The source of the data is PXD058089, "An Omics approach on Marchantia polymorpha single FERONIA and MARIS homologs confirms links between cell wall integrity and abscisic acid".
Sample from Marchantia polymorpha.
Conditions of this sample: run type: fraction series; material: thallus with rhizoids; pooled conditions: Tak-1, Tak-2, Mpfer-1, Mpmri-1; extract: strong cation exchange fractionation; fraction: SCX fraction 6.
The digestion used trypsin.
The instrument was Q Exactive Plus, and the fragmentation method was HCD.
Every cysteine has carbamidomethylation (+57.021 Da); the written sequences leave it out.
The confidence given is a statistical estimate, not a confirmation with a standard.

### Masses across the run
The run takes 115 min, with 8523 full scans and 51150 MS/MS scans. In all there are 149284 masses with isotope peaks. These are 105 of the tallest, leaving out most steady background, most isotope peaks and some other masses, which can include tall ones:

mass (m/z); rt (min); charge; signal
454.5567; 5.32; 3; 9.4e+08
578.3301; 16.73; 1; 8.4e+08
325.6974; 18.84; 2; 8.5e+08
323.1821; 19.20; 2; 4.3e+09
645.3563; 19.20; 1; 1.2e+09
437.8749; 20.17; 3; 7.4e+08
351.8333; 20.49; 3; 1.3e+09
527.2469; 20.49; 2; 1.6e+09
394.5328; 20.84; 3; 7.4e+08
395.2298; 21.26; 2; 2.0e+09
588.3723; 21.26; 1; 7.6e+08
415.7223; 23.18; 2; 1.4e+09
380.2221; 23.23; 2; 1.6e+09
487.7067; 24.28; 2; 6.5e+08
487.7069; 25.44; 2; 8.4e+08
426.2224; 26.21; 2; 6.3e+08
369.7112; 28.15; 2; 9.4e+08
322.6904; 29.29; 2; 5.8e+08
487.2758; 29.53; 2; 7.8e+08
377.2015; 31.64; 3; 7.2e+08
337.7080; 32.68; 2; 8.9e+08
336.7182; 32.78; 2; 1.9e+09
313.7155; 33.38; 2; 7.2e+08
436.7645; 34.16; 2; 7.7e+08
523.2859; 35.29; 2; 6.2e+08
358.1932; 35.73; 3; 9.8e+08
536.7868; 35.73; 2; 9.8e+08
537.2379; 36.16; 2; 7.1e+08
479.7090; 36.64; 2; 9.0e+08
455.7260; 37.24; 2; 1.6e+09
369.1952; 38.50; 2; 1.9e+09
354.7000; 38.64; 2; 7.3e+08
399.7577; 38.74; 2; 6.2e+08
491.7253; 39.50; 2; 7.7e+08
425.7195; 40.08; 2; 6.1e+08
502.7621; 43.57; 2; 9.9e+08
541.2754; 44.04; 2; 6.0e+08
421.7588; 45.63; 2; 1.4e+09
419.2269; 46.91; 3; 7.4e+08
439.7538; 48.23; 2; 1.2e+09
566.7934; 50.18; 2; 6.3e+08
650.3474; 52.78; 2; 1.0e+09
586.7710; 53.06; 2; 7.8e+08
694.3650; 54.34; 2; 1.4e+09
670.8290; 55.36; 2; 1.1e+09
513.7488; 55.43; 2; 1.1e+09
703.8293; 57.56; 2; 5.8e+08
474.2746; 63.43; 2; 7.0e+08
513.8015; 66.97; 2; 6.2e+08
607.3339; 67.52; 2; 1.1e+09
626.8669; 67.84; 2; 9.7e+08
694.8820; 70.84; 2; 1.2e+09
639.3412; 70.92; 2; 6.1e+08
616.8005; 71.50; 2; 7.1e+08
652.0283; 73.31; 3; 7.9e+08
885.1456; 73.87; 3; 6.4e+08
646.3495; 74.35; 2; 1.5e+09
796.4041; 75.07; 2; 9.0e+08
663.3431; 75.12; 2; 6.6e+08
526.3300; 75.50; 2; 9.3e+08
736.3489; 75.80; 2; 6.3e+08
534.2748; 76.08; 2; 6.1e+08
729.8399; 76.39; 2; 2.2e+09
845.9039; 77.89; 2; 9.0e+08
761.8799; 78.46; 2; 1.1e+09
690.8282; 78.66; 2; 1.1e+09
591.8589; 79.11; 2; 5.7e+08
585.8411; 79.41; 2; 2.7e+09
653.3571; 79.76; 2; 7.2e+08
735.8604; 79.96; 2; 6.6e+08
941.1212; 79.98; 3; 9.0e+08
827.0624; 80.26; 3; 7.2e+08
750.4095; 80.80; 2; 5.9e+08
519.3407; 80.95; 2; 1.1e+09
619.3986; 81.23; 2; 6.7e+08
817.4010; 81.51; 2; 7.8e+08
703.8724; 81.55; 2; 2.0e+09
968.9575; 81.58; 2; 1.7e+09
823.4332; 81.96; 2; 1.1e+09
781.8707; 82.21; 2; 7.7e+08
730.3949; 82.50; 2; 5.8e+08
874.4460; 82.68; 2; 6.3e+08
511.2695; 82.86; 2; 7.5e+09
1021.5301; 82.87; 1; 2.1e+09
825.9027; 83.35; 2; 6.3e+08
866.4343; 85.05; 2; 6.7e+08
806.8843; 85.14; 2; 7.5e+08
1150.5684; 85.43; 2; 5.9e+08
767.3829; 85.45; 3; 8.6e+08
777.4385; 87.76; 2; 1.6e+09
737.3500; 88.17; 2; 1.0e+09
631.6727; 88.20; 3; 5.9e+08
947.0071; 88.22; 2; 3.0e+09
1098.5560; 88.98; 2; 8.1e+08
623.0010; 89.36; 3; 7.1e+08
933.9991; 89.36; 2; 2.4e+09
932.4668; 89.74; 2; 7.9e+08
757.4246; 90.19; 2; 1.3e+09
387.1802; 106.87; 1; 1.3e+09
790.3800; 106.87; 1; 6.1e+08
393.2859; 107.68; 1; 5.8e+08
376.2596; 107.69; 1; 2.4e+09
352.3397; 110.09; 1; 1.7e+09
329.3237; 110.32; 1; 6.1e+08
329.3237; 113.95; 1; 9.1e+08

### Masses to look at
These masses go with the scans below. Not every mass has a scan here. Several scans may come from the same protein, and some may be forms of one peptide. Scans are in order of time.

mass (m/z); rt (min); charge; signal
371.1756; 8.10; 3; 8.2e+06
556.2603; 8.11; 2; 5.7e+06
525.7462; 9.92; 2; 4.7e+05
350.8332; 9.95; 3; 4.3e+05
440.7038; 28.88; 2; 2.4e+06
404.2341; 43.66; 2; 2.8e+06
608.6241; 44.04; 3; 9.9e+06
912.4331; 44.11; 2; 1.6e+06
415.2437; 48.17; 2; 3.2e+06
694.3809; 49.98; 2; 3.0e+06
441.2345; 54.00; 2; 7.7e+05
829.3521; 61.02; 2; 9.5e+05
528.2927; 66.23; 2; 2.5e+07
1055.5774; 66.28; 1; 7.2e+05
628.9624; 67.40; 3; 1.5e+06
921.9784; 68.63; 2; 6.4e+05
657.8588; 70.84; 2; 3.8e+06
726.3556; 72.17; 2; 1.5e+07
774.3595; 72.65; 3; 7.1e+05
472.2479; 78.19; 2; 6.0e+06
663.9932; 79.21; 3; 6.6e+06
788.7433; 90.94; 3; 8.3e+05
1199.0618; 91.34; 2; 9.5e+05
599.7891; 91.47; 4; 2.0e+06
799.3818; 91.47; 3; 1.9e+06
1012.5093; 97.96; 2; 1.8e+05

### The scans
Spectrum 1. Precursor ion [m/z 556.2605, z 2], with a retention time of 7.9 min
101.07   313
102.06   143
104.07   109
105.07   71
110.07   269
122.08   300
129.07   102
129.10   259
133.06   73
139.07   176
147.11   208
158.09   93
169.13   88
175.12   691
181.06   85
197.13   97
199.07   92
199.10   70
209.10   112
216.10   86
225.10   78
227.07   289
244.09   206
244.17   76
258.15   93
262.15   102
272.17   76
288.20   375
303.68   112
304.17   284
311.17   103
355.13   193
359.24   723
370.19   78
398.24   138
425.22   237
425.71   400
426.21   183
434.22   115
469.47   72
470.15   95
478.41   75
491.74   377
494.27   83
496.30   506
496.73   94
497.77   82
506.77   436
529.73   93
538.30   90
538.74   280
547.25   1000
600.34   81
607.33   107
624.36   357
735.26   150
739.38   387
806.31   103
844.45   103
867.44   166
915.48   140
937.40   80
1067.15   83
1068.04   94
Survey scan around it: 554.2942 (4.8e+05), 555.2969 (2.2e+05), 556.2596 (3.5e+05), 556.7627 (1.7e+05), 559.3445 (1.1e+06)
Identified fragments: {"Imm-Q": 101.07, "a1+": 102.06, "Imm-H": 110.07, "y1-NH3+": 158.09, "y1+": 175.12, "internal HA": 209.10, "internal DQ-CO": 216.10, "b2-H2O+": 227.07, "internal DQ": 244.09, "y2+": 288.20, "y5-NH3++": 304.17, "b3-H2O+": 355.13, "y3+": 359.24, "y6++": 370.19, "y7-H2O++": 425.22, "y7-NH3++": 425.71, "y7++": 434.22, "b4-H2O+": 470.15, "y8++": 491.74, "y4+": 496.30, "prec-H2O++": 547.25, "y5-NH3+": 607.33, "y5+": 624.36, "b6-H2O+": 735.26, "y6+": 739.38, "b7-H2O+": 806.31, "y7+": 867.44, "b8+": 937.40}
Proposed peptide: EDQDQHAIR
Probability correct: 99%
Source protein: acetyl-CoA C-acetyltransferase (Mp_5g14630, A0AAF6BIE1)

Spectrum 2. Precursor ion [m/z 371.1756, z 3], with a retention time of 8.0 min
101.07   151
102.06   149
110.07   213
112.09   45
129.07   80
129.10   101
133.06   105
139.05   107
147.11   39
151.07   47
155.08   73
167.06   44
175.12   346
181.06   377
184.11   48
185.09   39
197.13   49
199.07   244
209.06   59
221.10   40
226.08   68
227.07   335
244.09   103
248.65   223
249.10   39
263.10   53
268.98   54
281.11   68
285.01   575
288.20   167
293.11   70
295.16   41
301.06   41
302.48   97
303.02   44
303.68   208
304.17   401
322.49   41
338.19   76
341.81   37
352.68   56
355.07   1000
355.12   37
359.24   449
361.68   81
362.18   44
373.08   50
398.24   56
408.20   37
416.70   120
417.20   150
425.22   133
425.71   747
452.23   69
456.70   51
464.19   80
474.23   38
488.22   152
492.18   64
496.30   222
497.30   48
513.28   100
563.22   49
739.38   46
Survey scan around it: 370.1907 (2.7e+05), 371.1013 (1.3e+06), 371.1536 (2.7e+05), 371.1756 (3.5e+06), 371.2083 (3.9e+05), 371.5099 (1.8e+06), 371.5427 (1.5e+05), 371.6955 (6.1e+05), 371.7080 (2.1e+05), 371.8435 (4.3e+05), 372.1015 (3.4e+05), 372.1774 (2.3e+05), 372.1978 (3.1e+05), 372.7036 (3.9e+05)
Same neutral mass as scan 1, at another charge and at about the same time. Shared peaks include that scan's y1+, y2+, y3+, y4+ and y6+.
Identified fragments: {"Imm-Q": 101.07, "a1+": 102.06, "Imm-H": 110.07, "Imm-R-NH3": 112.09, "y1+": 175.12, "b2-H2O+": 227.07, "y4++": 248.65, "y2+": 288.20, "y5-NH3++": 304.17, "y3+": 359.24, "y6-NH3++": 361.68, "y7-H2O++": 425.22, "y7-NH3++": 425.71, "y4+": 496.30, "y6+": 739.38}
Proposed peptide: EDQDQHAIR
Probability correct: 99%
Source protein: acetyl-CoA C-acetyltransferase (Mp_5g14630, A0AAF6BIE1)

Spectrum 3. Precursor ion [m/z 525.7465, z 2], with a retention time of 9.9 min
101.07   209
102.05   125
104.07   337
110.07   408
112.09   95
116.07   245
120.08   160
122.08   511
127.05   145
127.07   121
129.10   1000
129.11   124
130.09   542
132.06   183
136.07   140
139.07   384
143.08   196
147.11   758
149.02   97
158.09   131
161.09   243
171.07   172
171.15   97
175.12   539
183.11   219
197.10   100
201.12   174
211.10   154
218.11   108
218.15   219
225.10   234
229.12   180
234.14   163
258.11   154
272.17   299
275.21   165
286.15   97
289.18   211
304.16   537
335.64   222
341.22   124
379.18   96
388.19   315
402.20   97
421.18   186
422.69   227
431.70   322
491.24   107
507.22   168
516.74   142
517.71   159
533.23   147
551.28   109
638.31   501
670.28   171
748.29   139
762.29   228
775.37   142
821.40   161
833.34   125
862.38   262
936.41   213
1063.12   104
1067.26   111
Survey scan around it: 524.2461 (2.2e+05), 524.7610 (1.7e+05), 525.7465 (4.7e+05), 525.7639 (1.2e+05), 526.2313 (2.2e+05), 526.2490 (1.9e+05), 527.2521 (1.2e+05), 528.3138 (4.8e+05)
Identified fragments: {"Imm-H": 110.07, "Imm-F": 120.08, "y1-H2O+": 129.10, "y1-NH3+": 130.09, "y1+": 147.11, "a2+": 161.09, "b2-H2O+": 171.07, "y2-NH3+": 201.12, "y2+": 218.15, "b3-H2O+": 258.11, "y3+": 289.18, "y7-H2O++": 379.18, "y7++": 388.19, "y8-H2O++": 422.69, "y8++": 431.70, "prec-H2O++": 516.74, "y5+": 551.28, "y6+": 638.31, "b7+": 762.29, "y7+": 775.37, "b8+": 833.34, "y8+": 862.38}
Proposed peptide: STSHSFDAAK
Probability correct: 99%
Source protein: Thioredoxin domain-containing protein (AXG93_4368s1640, A0A176VY19)

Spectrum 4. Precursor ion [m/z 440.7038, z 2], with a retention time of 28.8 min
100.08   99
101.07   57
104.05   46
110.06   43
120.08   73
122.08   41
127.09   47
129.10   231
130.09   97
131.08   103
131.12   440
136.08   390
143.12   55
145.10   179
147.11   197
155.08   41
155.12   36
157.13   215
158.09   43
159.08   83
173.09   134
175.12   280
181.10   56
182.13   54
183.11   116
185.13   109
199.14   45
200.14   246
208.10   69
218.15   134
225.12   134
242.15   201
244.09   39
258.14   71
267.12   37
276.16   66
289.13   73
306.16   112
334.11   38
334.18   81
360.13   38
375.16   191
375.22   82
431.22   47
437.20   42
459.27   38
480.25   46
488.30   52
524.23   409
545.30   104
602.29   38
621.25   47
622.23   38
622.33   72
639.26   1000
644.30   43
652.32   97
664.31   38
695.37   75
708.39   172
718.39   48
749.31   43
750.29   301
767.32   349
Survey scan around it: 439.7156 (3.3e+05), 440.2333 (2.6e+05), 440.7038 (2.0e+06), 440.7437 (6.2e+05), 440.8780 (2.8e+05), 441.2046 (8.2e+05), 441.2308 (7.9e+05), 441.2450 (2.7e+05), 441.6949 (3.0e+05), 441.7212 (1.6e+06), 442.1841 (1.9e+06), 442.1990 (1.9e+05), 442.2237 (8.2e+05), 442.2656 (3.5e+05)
Identified fragments: {"Imm-Q": 101.07, "Imm-M": 104.05, "y1-NH3+": 158.09, "y1+": 175.12, "b2-NH3+": 225.12, "b2+": 242.15, "internal QD": 244.09, "y2-NH3+": 289.13, "y2+": 306.16, "internal DSM": 334.11, "y6-H2O++": 375.16, "y3+": 437.20, "y4+": 524.23, "y5-H2O+": 621.25, "y5-NH3+": 622.23, "y5+": 639.26, "y6-H2O+": 749.31, "y6-NH3+": 750.29, "y6+": 767.32}
Proposed peptide: LQDSMMR
Probability correct: 99%
Source protein: acetyl-CoA C-acetyltransferase (Mp_5g14630, A0AAF6BIE1)

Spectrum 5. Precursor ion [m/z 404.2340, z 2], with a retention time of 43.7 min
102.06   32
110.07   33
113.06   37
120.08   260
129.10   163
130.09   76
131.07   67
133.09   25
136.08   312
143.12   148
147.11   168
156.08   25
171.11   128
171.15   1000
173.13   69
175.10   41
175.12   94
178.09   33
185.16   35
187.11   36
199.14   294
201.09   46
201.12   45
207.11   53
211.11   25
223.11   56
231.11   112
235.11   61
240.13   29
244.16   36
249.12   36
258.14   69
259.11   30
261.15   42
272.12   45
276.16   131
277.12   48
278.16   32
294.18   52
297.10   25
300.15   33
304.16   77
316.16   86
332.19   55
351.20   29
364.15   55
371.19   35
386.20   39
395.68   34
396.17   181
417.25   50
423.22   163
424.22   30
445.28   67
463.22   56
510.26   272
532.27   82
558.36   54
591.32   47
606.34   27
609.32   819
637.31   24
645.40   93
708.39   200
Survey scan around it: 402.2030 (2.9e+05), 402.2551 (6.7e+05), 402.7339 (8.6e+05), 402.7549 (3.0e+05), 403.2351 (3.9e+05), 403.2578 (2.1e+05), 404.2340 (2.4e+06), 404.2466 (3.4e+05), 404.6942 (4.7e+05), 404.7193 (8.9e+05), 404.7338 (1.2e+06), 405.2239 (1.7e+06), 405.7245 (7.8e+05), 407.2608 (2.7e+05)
Identified fragments: {"Imm-E": 102.06, "Imm-F": 120.08, "y1-H2O+": 129.10, "y1-NH3+": 130.09, "y1+": 147.11, "a2+": 171.15, "internal VS": 187.11, "b2+": 199.14, "internal SF-CO": 207.11, "internal SF": 235.11, "internal FE-CO": 249.12, "y2-H2O+": 258.14, "internal FE-H2O": 259.11, "y2+": 276.16, "internal FE": 277.12, "internal SFE": 364.15, "y3+": 423.22, "internal VSFE": 463.22, "y4+": 510.26, "y5-H2O+": 591.32, "y5+": 609.32, "y6+": 708.39}
Proposed peptide: VVVSFEK
Probability correct: 99%
Source protein: Fe2OG dioxygenase domain-containing protein (Mp_5g06530, A0AAF6BFL5)

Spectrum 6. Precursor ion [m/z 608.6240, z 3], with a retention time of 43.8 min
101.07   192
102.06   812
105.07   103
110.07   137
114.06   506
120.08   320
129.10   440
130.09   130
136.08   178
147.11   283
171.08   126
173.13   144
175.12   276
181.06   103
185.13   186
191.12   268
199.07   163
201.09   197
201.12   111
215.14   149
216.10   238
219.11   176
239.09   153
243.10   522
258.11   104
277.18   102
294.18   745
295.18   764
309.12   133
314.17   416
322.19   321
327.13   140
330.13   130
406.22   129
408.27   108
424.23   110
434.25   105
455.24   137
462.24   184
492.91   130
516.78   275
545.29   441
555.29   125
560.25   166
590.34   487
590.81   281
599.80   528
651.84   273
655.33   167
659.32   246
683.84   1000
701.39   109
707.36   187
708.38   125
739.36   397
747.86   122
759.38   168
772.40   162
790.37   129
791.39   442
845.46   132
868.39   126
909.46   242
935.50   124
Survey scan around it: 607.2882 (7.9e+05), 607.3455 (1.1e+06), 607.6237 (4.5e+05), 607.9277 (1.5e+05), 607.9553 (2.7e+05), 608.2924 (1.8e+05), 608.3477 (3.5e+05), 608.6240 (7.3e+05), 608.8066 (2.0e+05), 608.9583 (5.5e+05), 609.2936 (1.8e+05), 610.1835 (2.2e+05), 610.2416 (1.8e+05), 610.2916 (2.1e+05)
Identified fragments: {"Imm-Q": 101.07, "Imm-E": 102.06, "Imm-H": 110.07, "b1+": 114.06, "y1-H2O+": 129.10, "y1-NH3+": 130.09, "y1+": 147.11, "b2+": 243.10, "internal GEA": 258.11, "b3+": 330.13, "y7++": 455.24, "y9++": 555.29, "y4+": 560.25, "y10++": 590.81, "y12-CH4SO++": 651.84, "y11++": 655.33, "y5+": 659.32, "y12++": 683.84, "y13-NH3++": 739.36, "y13++": 747.86, "y14-CH4SO++": 759.38, "y6+": 772.40, "y14++": 791.39, "y7-CH4SO+": 845.46, "y7+": 909.46}
Proposed peptide: [+42.0106]-AESQGEATVHIVHM[+15.9949]EK
Probability correct: 99%
Source protein: Inhibitor I9 domain-containing protein (AXG93_1298s1090, A0A176VZ66)

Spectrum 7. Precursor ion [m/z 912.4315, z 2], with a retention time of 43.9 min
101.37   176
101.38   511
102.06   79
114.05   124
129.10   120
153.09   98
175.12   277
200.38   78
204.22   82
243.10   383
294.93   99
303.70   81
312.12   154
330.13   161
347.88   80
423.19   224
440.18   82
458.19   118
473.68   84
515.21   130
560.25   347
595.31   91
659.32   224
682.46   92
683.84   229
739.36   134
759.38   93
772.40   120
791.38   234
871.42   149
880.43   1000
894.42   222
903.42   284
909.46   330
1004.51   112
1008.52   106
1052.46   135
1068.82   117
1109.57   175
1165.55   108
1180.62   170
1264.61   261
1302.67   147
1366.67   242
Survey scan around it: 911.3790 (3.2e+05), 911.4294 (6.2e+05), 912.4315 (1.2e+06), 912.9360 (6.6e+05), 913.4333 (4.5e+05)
Same neutral mass as scan 6, in a different charge state and at about the same time. The peaks in common include that scan's b2+, b3+, y4+, y5+, y6+, y7+, y12++ and y14++.
Identified fragments: {"Imm-E": 102.06, "b1+": 114.05, "y1-H2O+": 129.10, "b2+": 243.10, "b3-H2O+": 312.12, "b3+": 330.13, "y3+": 423.19, "b4-H2O+": 440.18, "b4+": 458.19, "b5+": 515.21, "y4+": 560.25, "y5+": 659.32, "y12++": 683.84, "y13-NH3++": 739.36, "y6+": 772.40, "y14++": 791.38, "prec-CH4SO++": 880.43, "prec-H2O++": 903.42, "y7+": 909.46, "y8+": 1008.52, "b10+": 1052.46, "y9+": 1109.57, "b11+": 1165.55, "y10+": 1180.62, "b12+": 1264.61, "y12-CH4SO+": 1302.67, "y12+": 1366.67}
Proposed peptide: [+42.0106]-AESQGEATVHIVHM[+15.9949]EK
Probability correct: 99%
Source protein: Inhibitor I9 domain-containing protein (AXG93_1298s1090, A0A176VZ66)

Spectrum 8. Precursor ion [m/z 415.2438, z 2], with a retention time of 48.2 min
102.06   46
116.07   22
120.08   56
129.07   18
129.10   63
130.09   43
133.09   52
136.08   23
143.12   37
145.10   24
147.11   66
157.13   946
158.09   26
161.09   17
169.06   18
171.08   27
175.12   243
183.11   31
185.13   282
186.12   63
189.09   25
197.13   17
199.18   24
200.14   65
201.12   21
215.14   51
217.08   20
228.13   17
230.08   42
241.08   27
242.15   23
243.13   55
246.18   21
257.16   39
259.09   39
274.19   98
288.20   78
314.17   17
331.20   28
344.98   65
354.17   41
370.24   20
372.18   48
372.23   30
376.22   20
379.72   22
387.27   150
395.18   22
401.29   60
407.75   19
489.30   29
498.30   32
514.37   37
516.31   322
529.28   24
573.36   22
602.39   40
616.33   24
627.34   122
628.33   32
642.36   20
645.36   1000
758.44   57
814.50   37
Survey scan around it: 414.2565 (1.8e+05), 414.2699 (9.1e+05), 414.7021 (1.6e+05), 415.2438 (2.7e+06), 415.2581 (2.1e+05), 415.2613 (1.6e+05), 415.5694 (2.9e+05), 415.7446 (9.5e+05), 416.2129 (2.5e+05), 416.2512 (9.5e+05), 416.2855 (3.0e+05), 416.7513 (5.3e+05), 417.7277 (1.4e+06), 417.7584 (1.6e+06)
Identified fragments: {"Imm-E": 102.06, "a2+": 157.13, "y1-NH3+": 158.09, "y1+": 175.12, "b2+": 185.13, "internal LE-CO": 215.14, "internal EE-H2O": 241.08, "internal LE": 243.13, "y2-NH3+": 257.16, "internal EE": 259.09, "y2+": 274.19, "b3+": 314.17, "internal LEE-H2O": 354.17, "y3-NH3+": 370.24, "internal LEE": 372.18, "y6++": 379.72, "y3+": 387.27, "y4-H2O+": 498.30, "y4+": 516.31, "y5-H2O+": 627.34, "y5-NH3+": 628.33, "y5+": 645.36, "y6+": 758.44}
Proposed peptide: ALEELVR
Probability correct: 99%
Source protein: Fe2OG dioxygenase domain-containing protein (Mp_5g06530, A0AAF6BFL5)

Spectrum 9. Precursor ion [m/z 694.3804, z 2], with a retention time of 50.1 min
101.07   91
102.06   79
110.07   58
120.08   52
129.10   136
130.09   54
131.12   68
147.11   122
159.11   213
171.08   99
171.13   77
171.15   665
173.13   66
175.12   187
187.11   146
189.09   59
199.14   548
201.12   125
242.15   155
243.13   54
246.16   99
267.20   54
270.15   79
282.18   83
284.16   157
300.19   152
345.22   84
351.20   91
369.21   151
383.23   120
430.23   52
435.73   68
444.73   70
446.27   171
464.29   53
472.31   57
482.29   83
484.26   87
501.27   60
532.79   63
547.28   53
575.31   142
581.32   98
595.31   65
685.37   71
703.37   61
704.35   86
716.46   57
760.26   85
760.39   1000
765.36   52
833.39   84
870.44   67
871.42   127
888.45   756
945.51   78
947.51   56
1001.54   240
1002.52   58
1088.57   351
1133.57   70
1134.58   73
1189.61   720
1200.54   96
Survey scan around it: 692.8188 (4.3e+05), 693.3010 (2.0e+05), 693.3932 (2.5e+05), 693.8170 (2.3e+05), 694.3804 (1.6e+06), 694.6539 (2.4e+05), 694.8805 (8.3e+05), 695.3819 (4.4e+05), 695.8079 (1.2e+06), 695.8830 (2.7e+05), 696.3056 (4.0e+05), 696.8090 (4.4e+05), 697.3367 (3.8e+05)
Identified fragments: {"Imm-Q": 101.07, "Imm-E": 102.06, "internal TS-H2O": 171.08, "a2+": 171.15, "internal VT-CO": 173.13, "y1+": 175.12, "internal TS": 189.09, "b2+": 199.14, "internal VT": 201.12, "internal LQ": 242.15, "b3-H2O+": 282.18, "b3+": 300.19, "y3+": 345.22, "b4-H2O+": 369.21, "y8-H2O++": 435.73, "y8++": 444.73, "y4+": 446.27, "b5-H2O+": 482.29, "y9++": 501.27, "y5+": 575.31, "y11++": 595.31, "prec-H2O++": 685.37, "y6+": 703.37, "y7+": 760.39, "y8-H2O+": 870.44, "y8-NH3+": 871.42, "y8+": 888.45, "y9+": 1001.54, "y10+": 1088.57, "y11+": 1189.61}
Proposed peptide: VVTSLQGQETGLR
Probability correct: 99%
Source protein: Nudix hydrolase domain-containing protein (Mp_5g10980, A0AAF6BH45)

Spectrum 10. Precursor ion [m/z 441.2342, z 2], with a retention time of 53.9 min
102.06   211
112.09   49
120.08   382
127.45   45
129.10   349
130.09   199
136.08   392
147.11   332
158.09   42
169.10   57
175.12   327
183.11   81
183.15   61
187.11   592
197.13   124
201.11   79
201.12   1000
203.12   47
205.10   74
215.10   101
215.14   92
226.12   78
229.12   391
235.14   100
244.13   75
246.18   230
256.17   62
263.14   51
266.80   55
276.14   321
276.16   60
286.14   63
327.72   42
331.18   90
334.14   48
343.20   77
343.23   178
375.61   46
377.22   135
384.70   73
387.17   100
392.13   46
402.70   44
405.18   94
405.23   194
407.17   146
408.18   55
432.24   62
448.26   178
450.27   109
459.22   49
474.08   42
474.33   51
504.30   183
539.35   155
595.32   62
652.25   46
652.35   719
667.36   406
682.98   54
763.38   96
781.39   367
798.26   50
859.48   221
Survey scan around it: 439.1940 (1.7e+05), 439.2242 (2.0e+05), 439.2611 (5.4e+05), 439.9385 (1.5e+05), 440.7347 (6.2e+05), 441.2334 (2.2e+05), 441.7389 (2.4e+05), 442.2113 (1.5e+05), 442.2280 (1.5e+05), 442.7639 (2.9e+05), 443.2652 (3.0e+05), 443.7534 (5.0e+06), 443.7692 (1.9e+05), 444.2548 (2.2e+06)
Identified fragments: {"Imm-E": 102.06, "Imm-F": 120.08, "y1-H2O+": 129.10, "y1-NH3+": 130.09, "y1+": 147.11, "a2+": 201.12, "internal GF": 205.10, "b2+": 229.12, "y2+": 246.18, "internal GFA": 276.14, "b3+": 286.14, "y3+": 377.22, "internal GFAM": 407.17, "y4+": 448.26, "y5+": 595.32, "y6+": 652.35, "y7-H2O+": 763.38, "y7+": 781.39}
Proposed peptide: VEGFAMVK with an M+1 precursor
Probability correct: 99%
Source protein: Thioredoxin domain-containing protein (AXG93_4368s1640, A0A176VY19)

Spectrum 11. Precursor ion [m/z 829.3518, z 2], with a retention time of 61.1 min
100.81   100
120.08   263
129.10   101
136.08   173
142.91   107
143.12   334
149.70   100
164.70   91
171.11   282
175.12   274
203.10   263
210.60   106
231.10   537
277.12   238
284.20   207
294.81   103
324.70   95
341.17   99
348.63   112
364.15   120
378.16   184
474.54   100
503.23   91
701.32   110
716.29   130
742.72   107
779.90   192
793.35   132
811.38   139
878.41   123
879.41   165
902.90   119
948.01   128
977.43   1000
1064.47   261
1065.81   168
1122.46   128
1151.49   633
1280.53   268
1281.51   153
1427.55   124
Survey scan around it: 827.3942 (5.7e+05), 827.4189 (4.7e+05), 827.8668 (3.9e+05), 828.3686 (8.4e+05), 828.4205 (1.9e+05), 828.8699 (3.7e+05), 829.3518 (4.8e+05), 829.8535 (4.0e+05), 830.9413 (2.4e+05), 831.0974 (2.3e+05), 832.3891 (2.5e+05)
Identified fragments: {"Imm-F": 120.08, "y1+": 175.12, "a2+": 203.10, "b2+": 231.10, "internal EF": 277.12, "internal FES": 364.15, "b3+": 378.16, "y6+": 793.35, "y8+": 977.43, "y9+": 1064.47, "y10+": 1151.49, "y11+": 1280.53}
Proposed peptide: TEFESSPSSWESER
Probability correct: 99%
Source protein: Protein SCAR (AXG93_3943s1200, A0A176WCT8)

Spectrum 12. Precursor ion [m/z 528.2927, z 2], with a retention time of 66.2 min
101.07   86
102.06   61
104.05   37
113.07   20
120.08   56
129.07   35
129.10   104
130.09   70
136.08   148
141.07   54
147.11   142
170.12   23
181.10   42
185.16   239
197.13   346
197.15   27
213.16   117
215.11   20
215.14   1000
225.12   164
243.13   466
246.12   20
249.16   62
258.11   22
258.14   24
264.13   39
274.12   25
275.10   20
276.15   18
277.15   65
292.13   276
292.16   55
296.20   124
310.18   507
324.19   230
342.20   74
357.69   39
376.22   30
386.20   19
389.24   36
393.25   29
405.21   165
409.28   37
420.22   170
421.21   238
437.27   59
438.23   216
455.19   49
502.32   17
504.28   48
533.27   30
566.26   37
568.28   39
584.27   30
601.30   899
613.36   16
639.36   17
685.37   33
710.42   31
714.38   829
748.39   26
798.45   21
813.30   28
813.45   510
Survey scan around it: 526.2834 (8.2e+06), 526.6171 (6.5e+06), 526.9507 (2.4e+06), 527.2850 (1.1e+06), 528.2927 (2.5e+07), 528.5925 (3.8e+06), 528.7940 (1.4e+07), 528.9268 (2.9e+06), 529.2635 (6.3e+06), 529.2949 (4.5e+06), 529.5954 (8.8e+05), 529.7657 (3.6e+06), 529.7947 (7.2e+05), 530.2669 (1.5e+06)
Identified fragments: {"Imm-Q": 101.07, "a1+": 102.06, "y1-H2O+": 129.10, "y1-NH3+": 130.09, "Imm-Y": 136.08, "y1+": 147.11, "internal LV-CO": 185.16, "internal LV": 213.16, "a2+": 215.14, "b2-H2O+": 225.12, "b2+": 243.13, "internal LY-CO": 249.16, "internal YQ-CO": 264.13, "internal LY": 277.15, "internal YQ": 292.13, "y2-H2O+": 292.16, "y2+": 310.18, "b3-H2O+": 324.19, "b3+": 342.20, "y5++": 357.69, "internal VLY": 376.22, "internal LYQ": 405.21, "y3-H2O+": 420.22, "y3-NH3+": 421.21, "b4-H2O+": 437.27, "y3+": 438.23, "internal YQY": 455.19, "internal VLYQ": 504.28, "internal LYQY": 568.28, "y4-NH3+": 584.27, "y4+": 601.30, "y5+": 714.38, "y6+": 813.45}
Proposed peptide: ELVLYQYK
Probability correct: 99%
Source protein: Inhibitor I9 domain-containing protein (AXG93_1298s1090, A0A176VZ66)
Looks chimeric with: KAADFSTDDMILEK [z=3] - y2+ 276.15, b4+ 386.20, y3+ 389.24, y4+ 502.32, b5+ 533.27, y6+ 748.39

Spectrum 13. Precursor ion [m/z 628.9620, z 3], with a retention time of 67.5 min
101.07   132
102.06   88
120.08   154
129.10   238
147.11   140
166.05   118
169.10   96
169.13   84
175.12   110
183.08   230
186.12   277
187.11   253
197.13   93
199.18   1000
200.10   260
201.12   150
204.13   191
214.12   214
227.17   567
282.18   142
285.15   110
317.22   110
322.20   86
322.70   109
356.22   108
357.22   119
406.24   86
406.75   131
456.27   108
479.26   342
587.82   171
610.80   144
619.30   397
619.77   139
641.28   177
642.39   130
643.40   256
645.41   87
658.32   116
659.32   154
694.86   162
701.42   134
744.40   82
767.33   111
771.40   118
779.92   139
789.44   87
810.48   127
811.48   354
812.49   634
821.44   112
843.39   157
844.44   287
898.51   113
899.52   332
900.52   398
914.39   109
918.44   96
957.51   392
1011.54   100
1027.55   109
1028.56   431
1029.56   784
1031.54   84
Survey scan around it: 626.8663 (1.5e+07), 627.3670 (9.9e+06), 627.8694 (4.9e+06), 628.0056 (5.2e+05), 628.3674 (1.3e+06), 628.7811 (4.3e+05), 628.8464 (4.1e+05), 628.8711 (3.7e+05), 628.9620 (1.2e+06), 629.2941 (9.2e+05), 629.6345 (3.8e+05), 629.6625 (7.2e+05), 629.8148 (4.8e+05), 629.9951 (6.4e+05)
Identified fragments: {"Imm-Q": 101.07, "Imm-E": 102.06, "y1-H2O+": 129.10, "y1+": 147.11, "b2-NH3+": 183.08, "y2-H2O+": 186.12, "y2-NH3+": 187.11, "b2+": 200.10, "y2+": 204.13, "y3+": 317.22, "y7+": 701.42, "y16++": 843.39, "y9+": 900.52, "y10-H2O+": 1011.54, "y10+": 1029.56}
Proposed peptide: AQGDDHMTEAQAEALLGK
Probability correct: 90%
Source protein: Phosphoinositide phospholipase C (AXG93_815s1270, A0A176W1V0)

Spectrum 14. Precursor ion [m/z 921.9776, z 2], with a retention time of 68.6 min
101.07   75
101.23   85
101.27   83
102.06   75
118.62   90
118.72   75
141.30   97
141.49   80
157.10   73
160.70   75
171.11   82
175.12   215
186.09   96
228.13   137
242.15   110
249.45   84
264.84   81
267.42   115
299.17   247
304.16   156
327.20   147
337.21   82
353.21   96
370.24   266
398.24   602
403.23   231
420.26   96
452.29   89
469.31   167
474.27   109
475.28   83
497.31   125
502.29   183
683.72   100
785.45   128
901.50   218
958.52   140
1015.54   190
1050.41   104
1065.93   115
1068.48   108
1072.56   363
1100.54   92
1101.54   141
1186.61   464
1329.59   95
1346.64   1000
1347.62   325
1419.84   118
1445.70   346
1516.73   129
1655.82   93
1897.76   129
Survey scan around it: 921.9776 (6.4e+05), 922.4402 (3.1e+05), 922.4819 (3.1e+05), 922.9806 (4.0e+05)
Identified fragments: {"Imm-E": 102.06, "b2+": 157.10, "internal VA": 171.11, "y1+": 175.12, "internal GGA": 186.09, "internal GVA": 228.13, "internal GVAA": 299.17, "y2+": 304.16, "b4+": 327.20, "a5+": 370.24, "b5+": 398.24, "y3+": 403.23, "a6+": 469.31, "b6+": 497.31, "y4+": 502.29, "y9+": 901.50, "y10+": 958.52, "y11+": 1015.54, "y12+": 1072.56, "y13+": 1186.61, "y14-NH3+": 1329.59, "y14+": 1346.64, "y15+": 1445.70, "y16+": 1516.73}
Proposed peptide: VGVAAVCNGGGGASAIVVER
Probability correct: 98%
Source protein: acetyl-CoA C-acetyltransferase (Mp_5g14630, A0AAF6BIE1)

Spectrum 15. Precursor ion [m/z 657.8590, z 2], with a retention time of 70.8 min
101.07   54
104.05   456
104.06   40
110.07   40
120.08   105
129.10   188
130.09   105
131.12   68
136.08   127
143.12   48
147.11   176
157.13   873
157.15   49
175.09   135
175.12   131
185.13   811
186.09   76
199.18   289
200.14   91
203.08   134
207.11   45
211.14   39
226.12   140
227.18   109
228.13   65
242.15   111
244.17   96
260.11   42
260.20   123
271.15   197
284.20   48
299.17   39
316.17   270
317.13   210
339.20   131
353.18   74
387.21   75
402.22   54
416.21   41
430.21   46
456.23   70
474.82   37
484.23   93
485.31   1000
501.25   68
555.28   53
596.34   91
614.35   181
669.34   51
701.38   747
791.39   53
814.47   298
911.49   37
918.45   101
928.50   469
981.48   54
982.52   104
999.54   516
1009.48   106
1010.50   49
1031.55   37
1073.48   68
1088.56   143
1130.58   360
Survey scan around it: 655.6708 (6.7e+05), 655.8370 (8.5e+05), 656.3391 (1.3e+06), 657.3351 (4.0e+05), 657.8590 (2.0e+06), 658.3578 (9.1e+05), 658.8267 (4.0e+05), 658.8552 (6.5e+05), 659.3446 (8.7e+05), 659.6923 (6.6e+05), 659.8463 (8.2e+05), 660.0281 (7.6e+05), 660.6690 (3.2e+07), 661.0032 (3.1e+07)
Identified fragments: {"Imm-Q": 101.07, "Imm-M": 104.05, "y1-H2O+": 129.10, "y1-NH3+": 130.09, "y1+": 147.11, "a2+": 157.13, "internal MA-CO": 175.09, "b2+": 185.13, "internal AN": 186.09, "internal NL-CO": 200.14, "internal MA": 203.08, "internal PQ": 226.12, "internal NL": 228.13, "internal QL": 242.15, "y2+": 260.20, "internal ANL": 299.17, "b3+": 316.17, "internal MAN": 317.13, "internal PQL": 339.20, "b4+": 387.21, "internal IMAN": 430.21, "b5-NH3+": 484.23, "y4+": 485.31, "b5+": 501.25, "y5-H2O+": 596.34, "y5+": 614.35, "y6+": 701.38, "y7+": 814.47, "y8-NH3+": 911.49, "y8+": 928.50, "y9-NH3+": 982.52, "y9+": 999.54, "y10+": 1130.58}
Proposed peptide: AIMANLSEPQLK
Probability correct: 99%
Source protein: Phosphoinositide phospholipase C (AXG93_815s1270, A0A176W1V0)

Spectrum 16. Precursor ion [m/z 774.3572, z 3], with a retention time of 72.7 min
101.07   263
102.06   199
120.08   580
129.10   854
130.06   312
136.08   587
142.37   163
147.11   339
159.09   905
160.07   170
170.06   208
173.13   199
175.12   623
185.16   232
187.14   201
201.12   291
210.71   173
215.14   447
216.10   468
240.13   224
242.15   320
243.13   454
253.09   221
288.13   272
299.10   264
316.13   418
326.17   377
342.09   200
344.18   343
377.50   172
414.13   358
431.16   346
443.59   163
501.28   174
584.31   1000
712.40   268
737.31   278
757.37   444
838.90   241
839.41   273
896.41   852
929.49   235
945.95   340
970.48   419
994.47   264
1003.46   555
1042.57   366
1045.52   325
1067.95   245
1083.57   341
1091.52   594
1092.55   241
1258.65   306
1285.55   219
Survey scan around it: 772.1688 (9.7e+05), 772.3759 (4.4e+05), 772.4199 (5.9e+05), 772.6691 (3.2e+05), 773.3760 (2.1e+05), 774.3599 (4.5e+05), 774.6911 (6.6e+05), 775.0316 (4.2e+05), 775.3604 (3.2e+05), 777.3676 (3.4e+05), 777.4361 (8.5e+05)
Identified fragments: {"Imm-Q": 101.07, "Imm-E": 102.06, "Imm-Y": 136.08, "Imm-W": 159.09, "y1+": 175.12, "internal IE-CO": 215.14, "internal IE": 243.13, "a2+": 288.13, "b2+": 316.13, "b3+": 431.16, "y5+": 584.31, "y6+": 712.40, "y13++": 757.37, "y14++": 838.90, "y14++ M+1": 839.41, "y15++": 896.41, "y16++": 945.95, "y8+": 970.48, "y17-H2O++": 994.47, "y17++": 1003.46, "y9+": 1083.57}
Proposed peptide: WEDVDYSEDVIEEKPQPSR
Probability correct: 99%
Source protein: Protein SCAR (AXG93_3943s1200, A0A176WCT8)

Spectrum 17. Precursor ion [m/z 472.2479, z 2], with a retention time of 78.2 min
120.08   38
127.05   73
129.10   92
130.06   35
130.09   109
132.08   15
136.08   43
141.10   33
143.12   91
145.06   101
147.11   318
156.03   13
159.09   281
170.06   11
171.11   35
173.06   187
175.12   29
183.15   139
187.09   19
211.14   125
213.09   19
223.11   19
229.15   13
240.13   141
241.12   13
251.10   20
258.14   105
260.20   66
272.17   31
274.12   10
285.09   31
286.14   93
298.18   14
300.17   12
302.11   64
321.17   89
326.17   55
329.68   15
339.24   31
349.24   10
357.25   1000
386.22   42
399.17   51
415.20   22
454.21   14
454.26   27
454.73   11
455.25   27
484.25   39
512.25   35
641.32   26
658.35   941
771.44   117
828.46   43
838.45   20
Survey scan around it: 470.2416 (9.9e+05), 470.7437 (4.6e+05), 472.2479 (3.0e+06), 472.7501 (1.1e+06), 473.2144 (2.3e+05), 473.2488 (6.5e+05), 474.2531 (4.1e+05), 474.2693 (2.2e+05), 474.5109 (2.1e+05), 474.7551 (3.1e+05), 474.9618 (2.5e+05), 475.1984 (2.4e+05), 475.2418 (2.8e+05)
Identified fragments: {"y1-H2O+": 129.10, "y1-NH3+": 130.09, "internal GL-CO": 143.12, "a2+": 145.06, "y1+": 147.11, "Imm-W": 159.09, "internal GL": 171.11, "b2+": 173.06, "internal PI-CO": 183.15, "internal PI": 211.14, "internal DP": 213.09, "a3+": 258.14, "y2+": 260.20, "internal LW-CO": 272.17, "internal WD-CO": 274.12, "b3+": 286.14, "internal LW": 300.17, "internal WD": 302.11, "y5-NH3++": 321.17, "internal DPI": 326.17, "y5++": 329.68, "y3-H2O+": 339.24, "y3+": 357.25, "y6++": 386.22, "internal WDP": 399.17, "internal LWD": 415.20, "b4-H2O+": 454.21, "y4-H2O+": 454.26, "y4-NH3+": 455.25, "internal LWDP": 512.25, "y5-NH3+": 641.32, "y5+": 658.35, "y6+": 771.44, "y7+": 828.46}
Proposed peptide: DGLWDPIK
Probability correct: 99%
Source protein: acetyl-CoA C-acetyltransferase (Mp_5g14630, A0AAF6BIE1)

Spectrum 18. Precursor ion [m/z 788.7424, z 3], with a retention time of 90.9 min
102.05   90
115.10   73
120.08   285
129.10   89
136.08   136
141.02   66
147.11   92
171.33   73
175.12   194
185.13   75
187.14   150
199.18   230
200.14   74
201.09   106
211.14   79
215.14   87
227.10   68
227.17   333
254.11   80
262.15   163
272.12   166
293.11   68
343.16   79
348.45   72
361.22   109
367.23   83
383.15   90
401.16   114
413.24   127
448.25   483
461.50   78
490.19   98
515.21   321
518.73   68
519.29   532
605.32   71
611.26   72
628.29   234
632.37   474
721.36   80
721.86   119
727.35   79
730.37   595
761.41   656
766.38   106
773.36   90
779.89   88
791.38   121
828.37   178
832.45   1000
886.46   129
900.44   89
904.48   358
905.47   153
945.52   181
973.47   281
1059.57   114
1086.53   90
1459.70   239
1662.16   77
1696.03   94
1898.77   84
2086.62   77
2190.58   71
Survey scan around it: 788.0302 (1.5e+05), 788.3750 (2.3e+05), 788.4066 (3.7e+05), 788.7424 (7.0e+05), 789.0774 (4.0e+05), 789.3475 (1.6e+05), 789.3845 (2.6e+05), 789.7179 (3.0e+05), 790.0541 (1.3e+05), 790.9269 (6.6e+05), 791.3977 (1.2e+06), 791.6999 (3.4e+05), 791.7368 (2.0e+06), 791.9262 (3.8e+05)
Identified fragments: {"Imm-E": 102.05, "Imm-F": 120.08, "y1+": 175.12, "internal LA": 185.13, "a2+": 199.18, "internal AE": 201.09, "b2+": 227.17, "internal PSS-H2O": 254.11, "y2+": 262.15, "internal PSS": 272.12, "y3+": 361.22, "internal PSSE": 401.16, "b4+": 413.24, "y4+": 448.25, "internal PSSEN": 515.21, "y5+": 519.29, "internal PSSENL": 628.29, "y6+": 632.37, "y14-H2O++": 721.36, "y14-NH3++": 721.86, "y14++": 730.37, "y7+": 761.41, "y8+": 832.45, "b9-H2O+": 886.46, "b9+": 904.48, "y10+": 1059.57}
Proposed peptide: ILADFSSAVPSSENLAELASVSR with an M+1 precursor
Probability correct: 99%
Source protein: Protein SCAR (AXG93_3943s1200, A0A176WCT8)

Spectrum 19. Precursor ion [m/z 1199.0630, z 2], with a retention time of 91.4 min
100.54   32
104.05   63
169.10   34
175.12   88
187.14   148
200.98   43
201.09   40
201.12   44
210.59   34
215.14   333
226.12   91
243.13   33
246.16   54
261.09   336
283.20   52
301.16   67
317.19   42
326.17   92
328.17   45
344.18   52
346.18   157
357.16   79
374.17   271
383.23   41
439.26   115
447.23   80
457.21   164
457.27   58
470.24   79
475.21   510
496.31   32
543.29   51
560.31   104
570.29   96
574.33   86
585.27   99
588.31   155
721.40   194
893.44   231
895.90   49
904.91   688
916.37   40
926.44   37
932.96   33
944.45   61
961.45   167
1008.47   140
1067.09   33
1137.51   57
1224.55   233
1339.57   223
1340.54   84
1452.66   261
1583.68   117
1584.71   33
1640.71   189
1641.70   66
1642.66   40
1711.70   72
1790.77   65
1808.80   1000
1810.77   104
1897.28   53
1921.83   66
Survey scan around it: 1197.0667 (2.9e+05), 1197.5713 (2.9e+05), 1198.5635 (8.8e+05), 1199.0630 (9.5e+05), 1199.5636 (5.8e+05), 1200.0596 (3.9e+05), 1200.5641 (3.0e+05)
Identified fragments: {"Imm-M": 104.05, "internal PA": 169.10, "y1+": 175.12, "a2+": 187.14, "b2+": 215.14, "internal PAG": 226.12, "internal EL": 243.13, "y2+": 246.16, "internal ME": 261.09, "y3+": 317.19, "b3-H2O+": 328.17, "b3+": 346.18, "internal PAGM": 357.16, "internal LME": 374.17, "b4-H2O+": 457.21, "internal PAGML": 470.24, "a5+": 560.31, "b5-H2O+": 570.29, "y6+": 574.33, "internal PAGMLD": 585.27, "b5+": 588.31, "y7+": 721.40, "y9+": 893.44, "y18-H2O++": 895.90, "y18++": 904.91, "b9-H2O+": 926.44, "b9+": 944.45, "y19++": 961.45, "y10+": 1008.47, "y11+": 1137.51, "y12+": 1224.55, "y13+": 1339.57, "y14+": 1452.66, "y16+": 1640.71, "y18+": 1808.80}
Proposed peptide: TLMELPAGMLDSEDGDFVGTAAR with an M+1 precursor
Probability correct: 99%
Source protein: Nudix hydrolase domain-containing protein (Mp_5g10980, A0AAF6BH45)

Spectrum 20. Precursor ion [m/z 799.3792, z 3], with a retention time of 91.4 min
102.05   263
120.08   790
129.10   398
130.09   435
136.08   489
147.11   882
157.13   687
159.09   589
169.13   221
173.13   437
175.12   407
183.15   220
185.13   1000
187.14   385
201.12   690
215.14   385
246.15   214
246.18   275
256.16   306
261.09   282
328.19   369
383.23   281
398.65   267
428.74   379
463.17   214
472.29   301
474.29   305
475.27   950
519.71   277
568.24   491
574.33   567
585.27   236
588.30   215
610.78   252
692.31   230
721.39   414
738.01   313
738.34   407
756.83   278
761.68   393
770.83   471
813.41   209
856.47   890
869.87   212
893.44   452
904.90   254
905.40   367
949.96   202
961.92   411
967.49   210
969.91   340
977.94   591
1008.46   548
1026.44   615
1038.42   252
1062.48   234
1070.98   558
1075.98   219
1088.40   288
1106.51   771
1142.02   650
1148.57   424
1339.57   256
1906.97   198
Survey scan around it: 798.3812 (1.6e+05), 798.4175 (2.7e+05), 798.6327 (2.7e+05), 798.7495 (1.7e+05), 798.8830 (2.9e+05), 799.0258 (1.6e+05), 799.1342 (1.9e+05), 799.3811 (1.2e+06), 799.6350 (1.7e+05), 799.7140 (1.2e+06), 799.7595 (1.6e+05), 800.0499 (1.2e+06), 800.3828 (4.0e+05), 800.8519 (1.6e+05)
Identified fragments: {"Imm-E": 102.05, "Imm-F": 120.08, "y1+": 175.12, "a2+": 187.14, "b2+": 215.14, "y2+": 246.15, "y5+": 475.27, "y6+": 574.33, "b5+": 588.30, "y7+": 721.39, "b8+": 813.41, "y9+": 893.44, "y18++": 904.90, "y18++ M+1": 905.40, "y10+": 1008.46, "y13+": 1339.57}
Proposed peptide: TLMELPAGMLDSEDGDFVGTAAR
Probability correct: 99%
Source protein: Nudix hydrolase domain-containing protein (Mp_5g10980, A0AAF6BH45)

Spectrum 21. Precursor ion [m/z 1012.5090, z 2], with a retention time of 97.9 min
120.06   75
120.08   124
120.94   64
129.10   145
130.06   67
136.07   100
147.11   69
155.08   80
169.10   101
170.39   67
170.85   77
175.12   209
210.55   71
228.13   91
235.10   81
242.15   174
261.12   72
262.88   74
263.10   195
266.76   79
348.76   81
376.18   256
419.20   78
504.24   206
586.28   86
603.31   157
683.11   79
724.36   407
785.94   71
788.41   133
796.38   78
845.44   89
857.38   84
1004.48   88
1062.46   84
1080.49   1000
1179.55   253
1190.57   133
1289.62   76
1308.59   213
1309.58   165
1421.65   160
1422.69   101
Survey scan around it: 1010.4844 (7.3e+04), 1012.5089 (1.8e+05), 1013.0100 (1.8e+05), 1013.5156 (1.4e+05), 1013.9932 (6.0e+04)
Identified fragments: {"Imm-F": 120.08, "y1-H2O+": 129.10, "y1+": 147.11, "internal GP": 155.08, "internal QV": 228.13, "a2+": 235.10, "internal LQ": 242.15, "b2+": 263.10, "b3+": 376.18, "b4+": 504.24, "b5-NH3+": 586.28, "b5+": 603.31, "y6+": 724.36, "b7+": 845.44, "y10+": 1080.49, "y11+": 1179.55, "y12+": 1308.59}
Proposed peptide: DFLQVLEVPSGDGPFEFK
Probability correct: 99%
Source protein: Lariat debranching enzyme C-terminal domain-containing protein (AXG93_3426s1270, A0A176VC48)

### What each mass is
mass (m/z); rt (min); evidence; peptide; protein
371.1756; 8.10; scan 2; EDQDQHAIR; acetyl-CoA C-acetyltransferase (A0AAF6BIE1)
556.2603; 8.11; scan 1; EDQDQHAIR; acetyl-CoA C-acetyltransferase (A0AAF6BIE1)
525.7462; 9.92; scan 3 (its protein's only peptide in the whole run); STSHSFDAAK; Thioredoxin domain-containing protein (A0A176VY19) (rests on one peptide)
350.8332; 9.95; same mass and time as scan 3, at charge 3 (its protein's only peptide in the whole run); STSHSFDAAK; Thioredoxin domain-containing protein (A0A176VY19) (rests on one peptide)
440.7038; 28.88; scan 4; LQDSMMR; acetyl-CoA C-acetyltransferase (A0AAF6BIE1)
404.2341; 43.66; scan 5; VVVSFEK; Fe2OG dioxygenase domain-containing protein (A0AAF6BFL5)
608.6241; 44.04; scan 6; [+42.0106]-AESQGEATVHIVHM[+15.9949]EK; Inhibitor I9 domain-containing protein (A0A176VZ66)
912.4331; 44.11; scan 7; [+42.0106]-AESQGEATVHIVHM[+15.9949]EK; Inhibitor I9 domain-containing protein (A0A176VZ66)
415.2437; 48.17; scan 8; ALEELVR; Fe2OG dioxygenase domain-containing protein (A0AAF6BFL5)
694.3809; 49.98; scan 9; VVTSLQGQETGLR; Nudix hydrolase domain-containing protein (A0AAF6BH45)
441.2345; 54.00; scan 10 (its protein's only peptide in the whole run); VEGFAMVK with an M+1 precursor; Thioredoxin domain-containing protein (A0A176VY19) (rests on one peptide)
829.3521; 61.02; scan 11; TEFESSPSSWESER; Protein SCAR (A0A176WCT8)
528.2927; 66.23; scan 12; ELVLYQYK; Inhibitor I9 domain-containing protein (A0A176VZ66)
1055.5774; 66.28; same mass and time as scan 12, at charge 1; ELVLYQYK; Inhibitor I9 domain-containing protein (A0A176VZ66)
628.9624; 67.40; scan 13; AQGDDHMTEAQAEALLGK; Phosphoinositide phospholipase C (A0A176W1V0)
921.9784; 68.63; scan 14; VGVAAVCNGGGGASAIVVER; acetyl-CoA C-acetyltransferase (A0AAF6BIE1)
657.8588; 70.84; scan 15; AIMANLSEPQLK; Phosphoinositide phospholipase C (A0A176W1V0)
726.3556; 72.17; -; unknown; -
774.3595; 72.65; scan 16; WEDVDYSEDVIEEKPQPSR; Protein SCAR (A0A176WCT8)
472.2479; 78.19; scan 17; DGLWDPIK; acetyl-CoA C-acetyltransferase (A0AAF6BIE1)
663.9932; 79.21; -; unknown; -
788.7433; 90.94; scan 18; ILADFSSAVPSSENLAELASVSR with an M+1 precursor; Protein SCAR (A0A176WCT8)
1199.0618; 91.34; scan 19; TLMELPAGMLDSEDGDFVGTAAR with an M+1 precursor; Nudix hydrolase domain-containing protein (A0AAF6BH45)
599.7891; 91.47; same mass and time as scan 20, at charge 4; TLMELPAGMLDSEDGDFVGTAAR; Nudix hydrolase domain-containing protein (A0AAF6BH45)
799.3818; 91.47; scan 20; TLMELPAGMLDSEDGDFVGTAAR; Nudix hydrolase domain-containing protein (A0AAF6BH45)
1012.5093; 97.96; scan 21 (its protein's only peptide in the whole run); DFLQVLEVPSGDGPFEFK; Lariat debranching enzyme C-terminal domain-containing protein (A0A176VC48) (rests on one peptide)

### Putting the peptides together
- Scans 1, 2, 4, 14 and 17: 4 peptides of acetyl-CoA C-acetyltransferase (Mp_5g14630, A0AAF6BIE1). These scans cover residues 169-183, 203-211 and 402-421 of its 441 residues.
- Scans 3 and 10: 2 peptides of Thioredoxin domain-containing protein (AXG93_4368s1640, A0A176VY19). These scans cover residues 369-376 and 388-397 of its 553 residues.
- Scans 5 and 8: 2 peptides of Fe2OG dioxygenase domain-containing protein (Mp_5g06530, A0AAF6BFL5). These scans cover residues 68-74 and 563-569 of its 763 residues.
- Scans 6, 7 and 12: 2 peptides of Inhibitor I9 domain-containing protein (AXG93_1298s1090, A0A176VZ66). These scans cover residues 23-38 and 67-74 of its 130 residues.
- Scans 9, 19 and 20: 2 peptides of Nudix hydrolase domain-containing protein (Mp_5g10980, A0AAF6BH45). These scans cover residues 218-240 and 294-306 of its 359 residues.
- Scans 11, 16 and 18: 3 peptides of Protein SCAR (AXG93_3943s1200, A0A176WCT8). These scans cover residues 353-371, 973-986 and 1151-1173 of its 1610 residues.
- Scans 13 and 15: 2 peptides of Phosphoinositide phospholipase C (AXG93_815s1270, A0A176W1V0). These scans cover residues 204-221 and 520-531 of its 764 residues.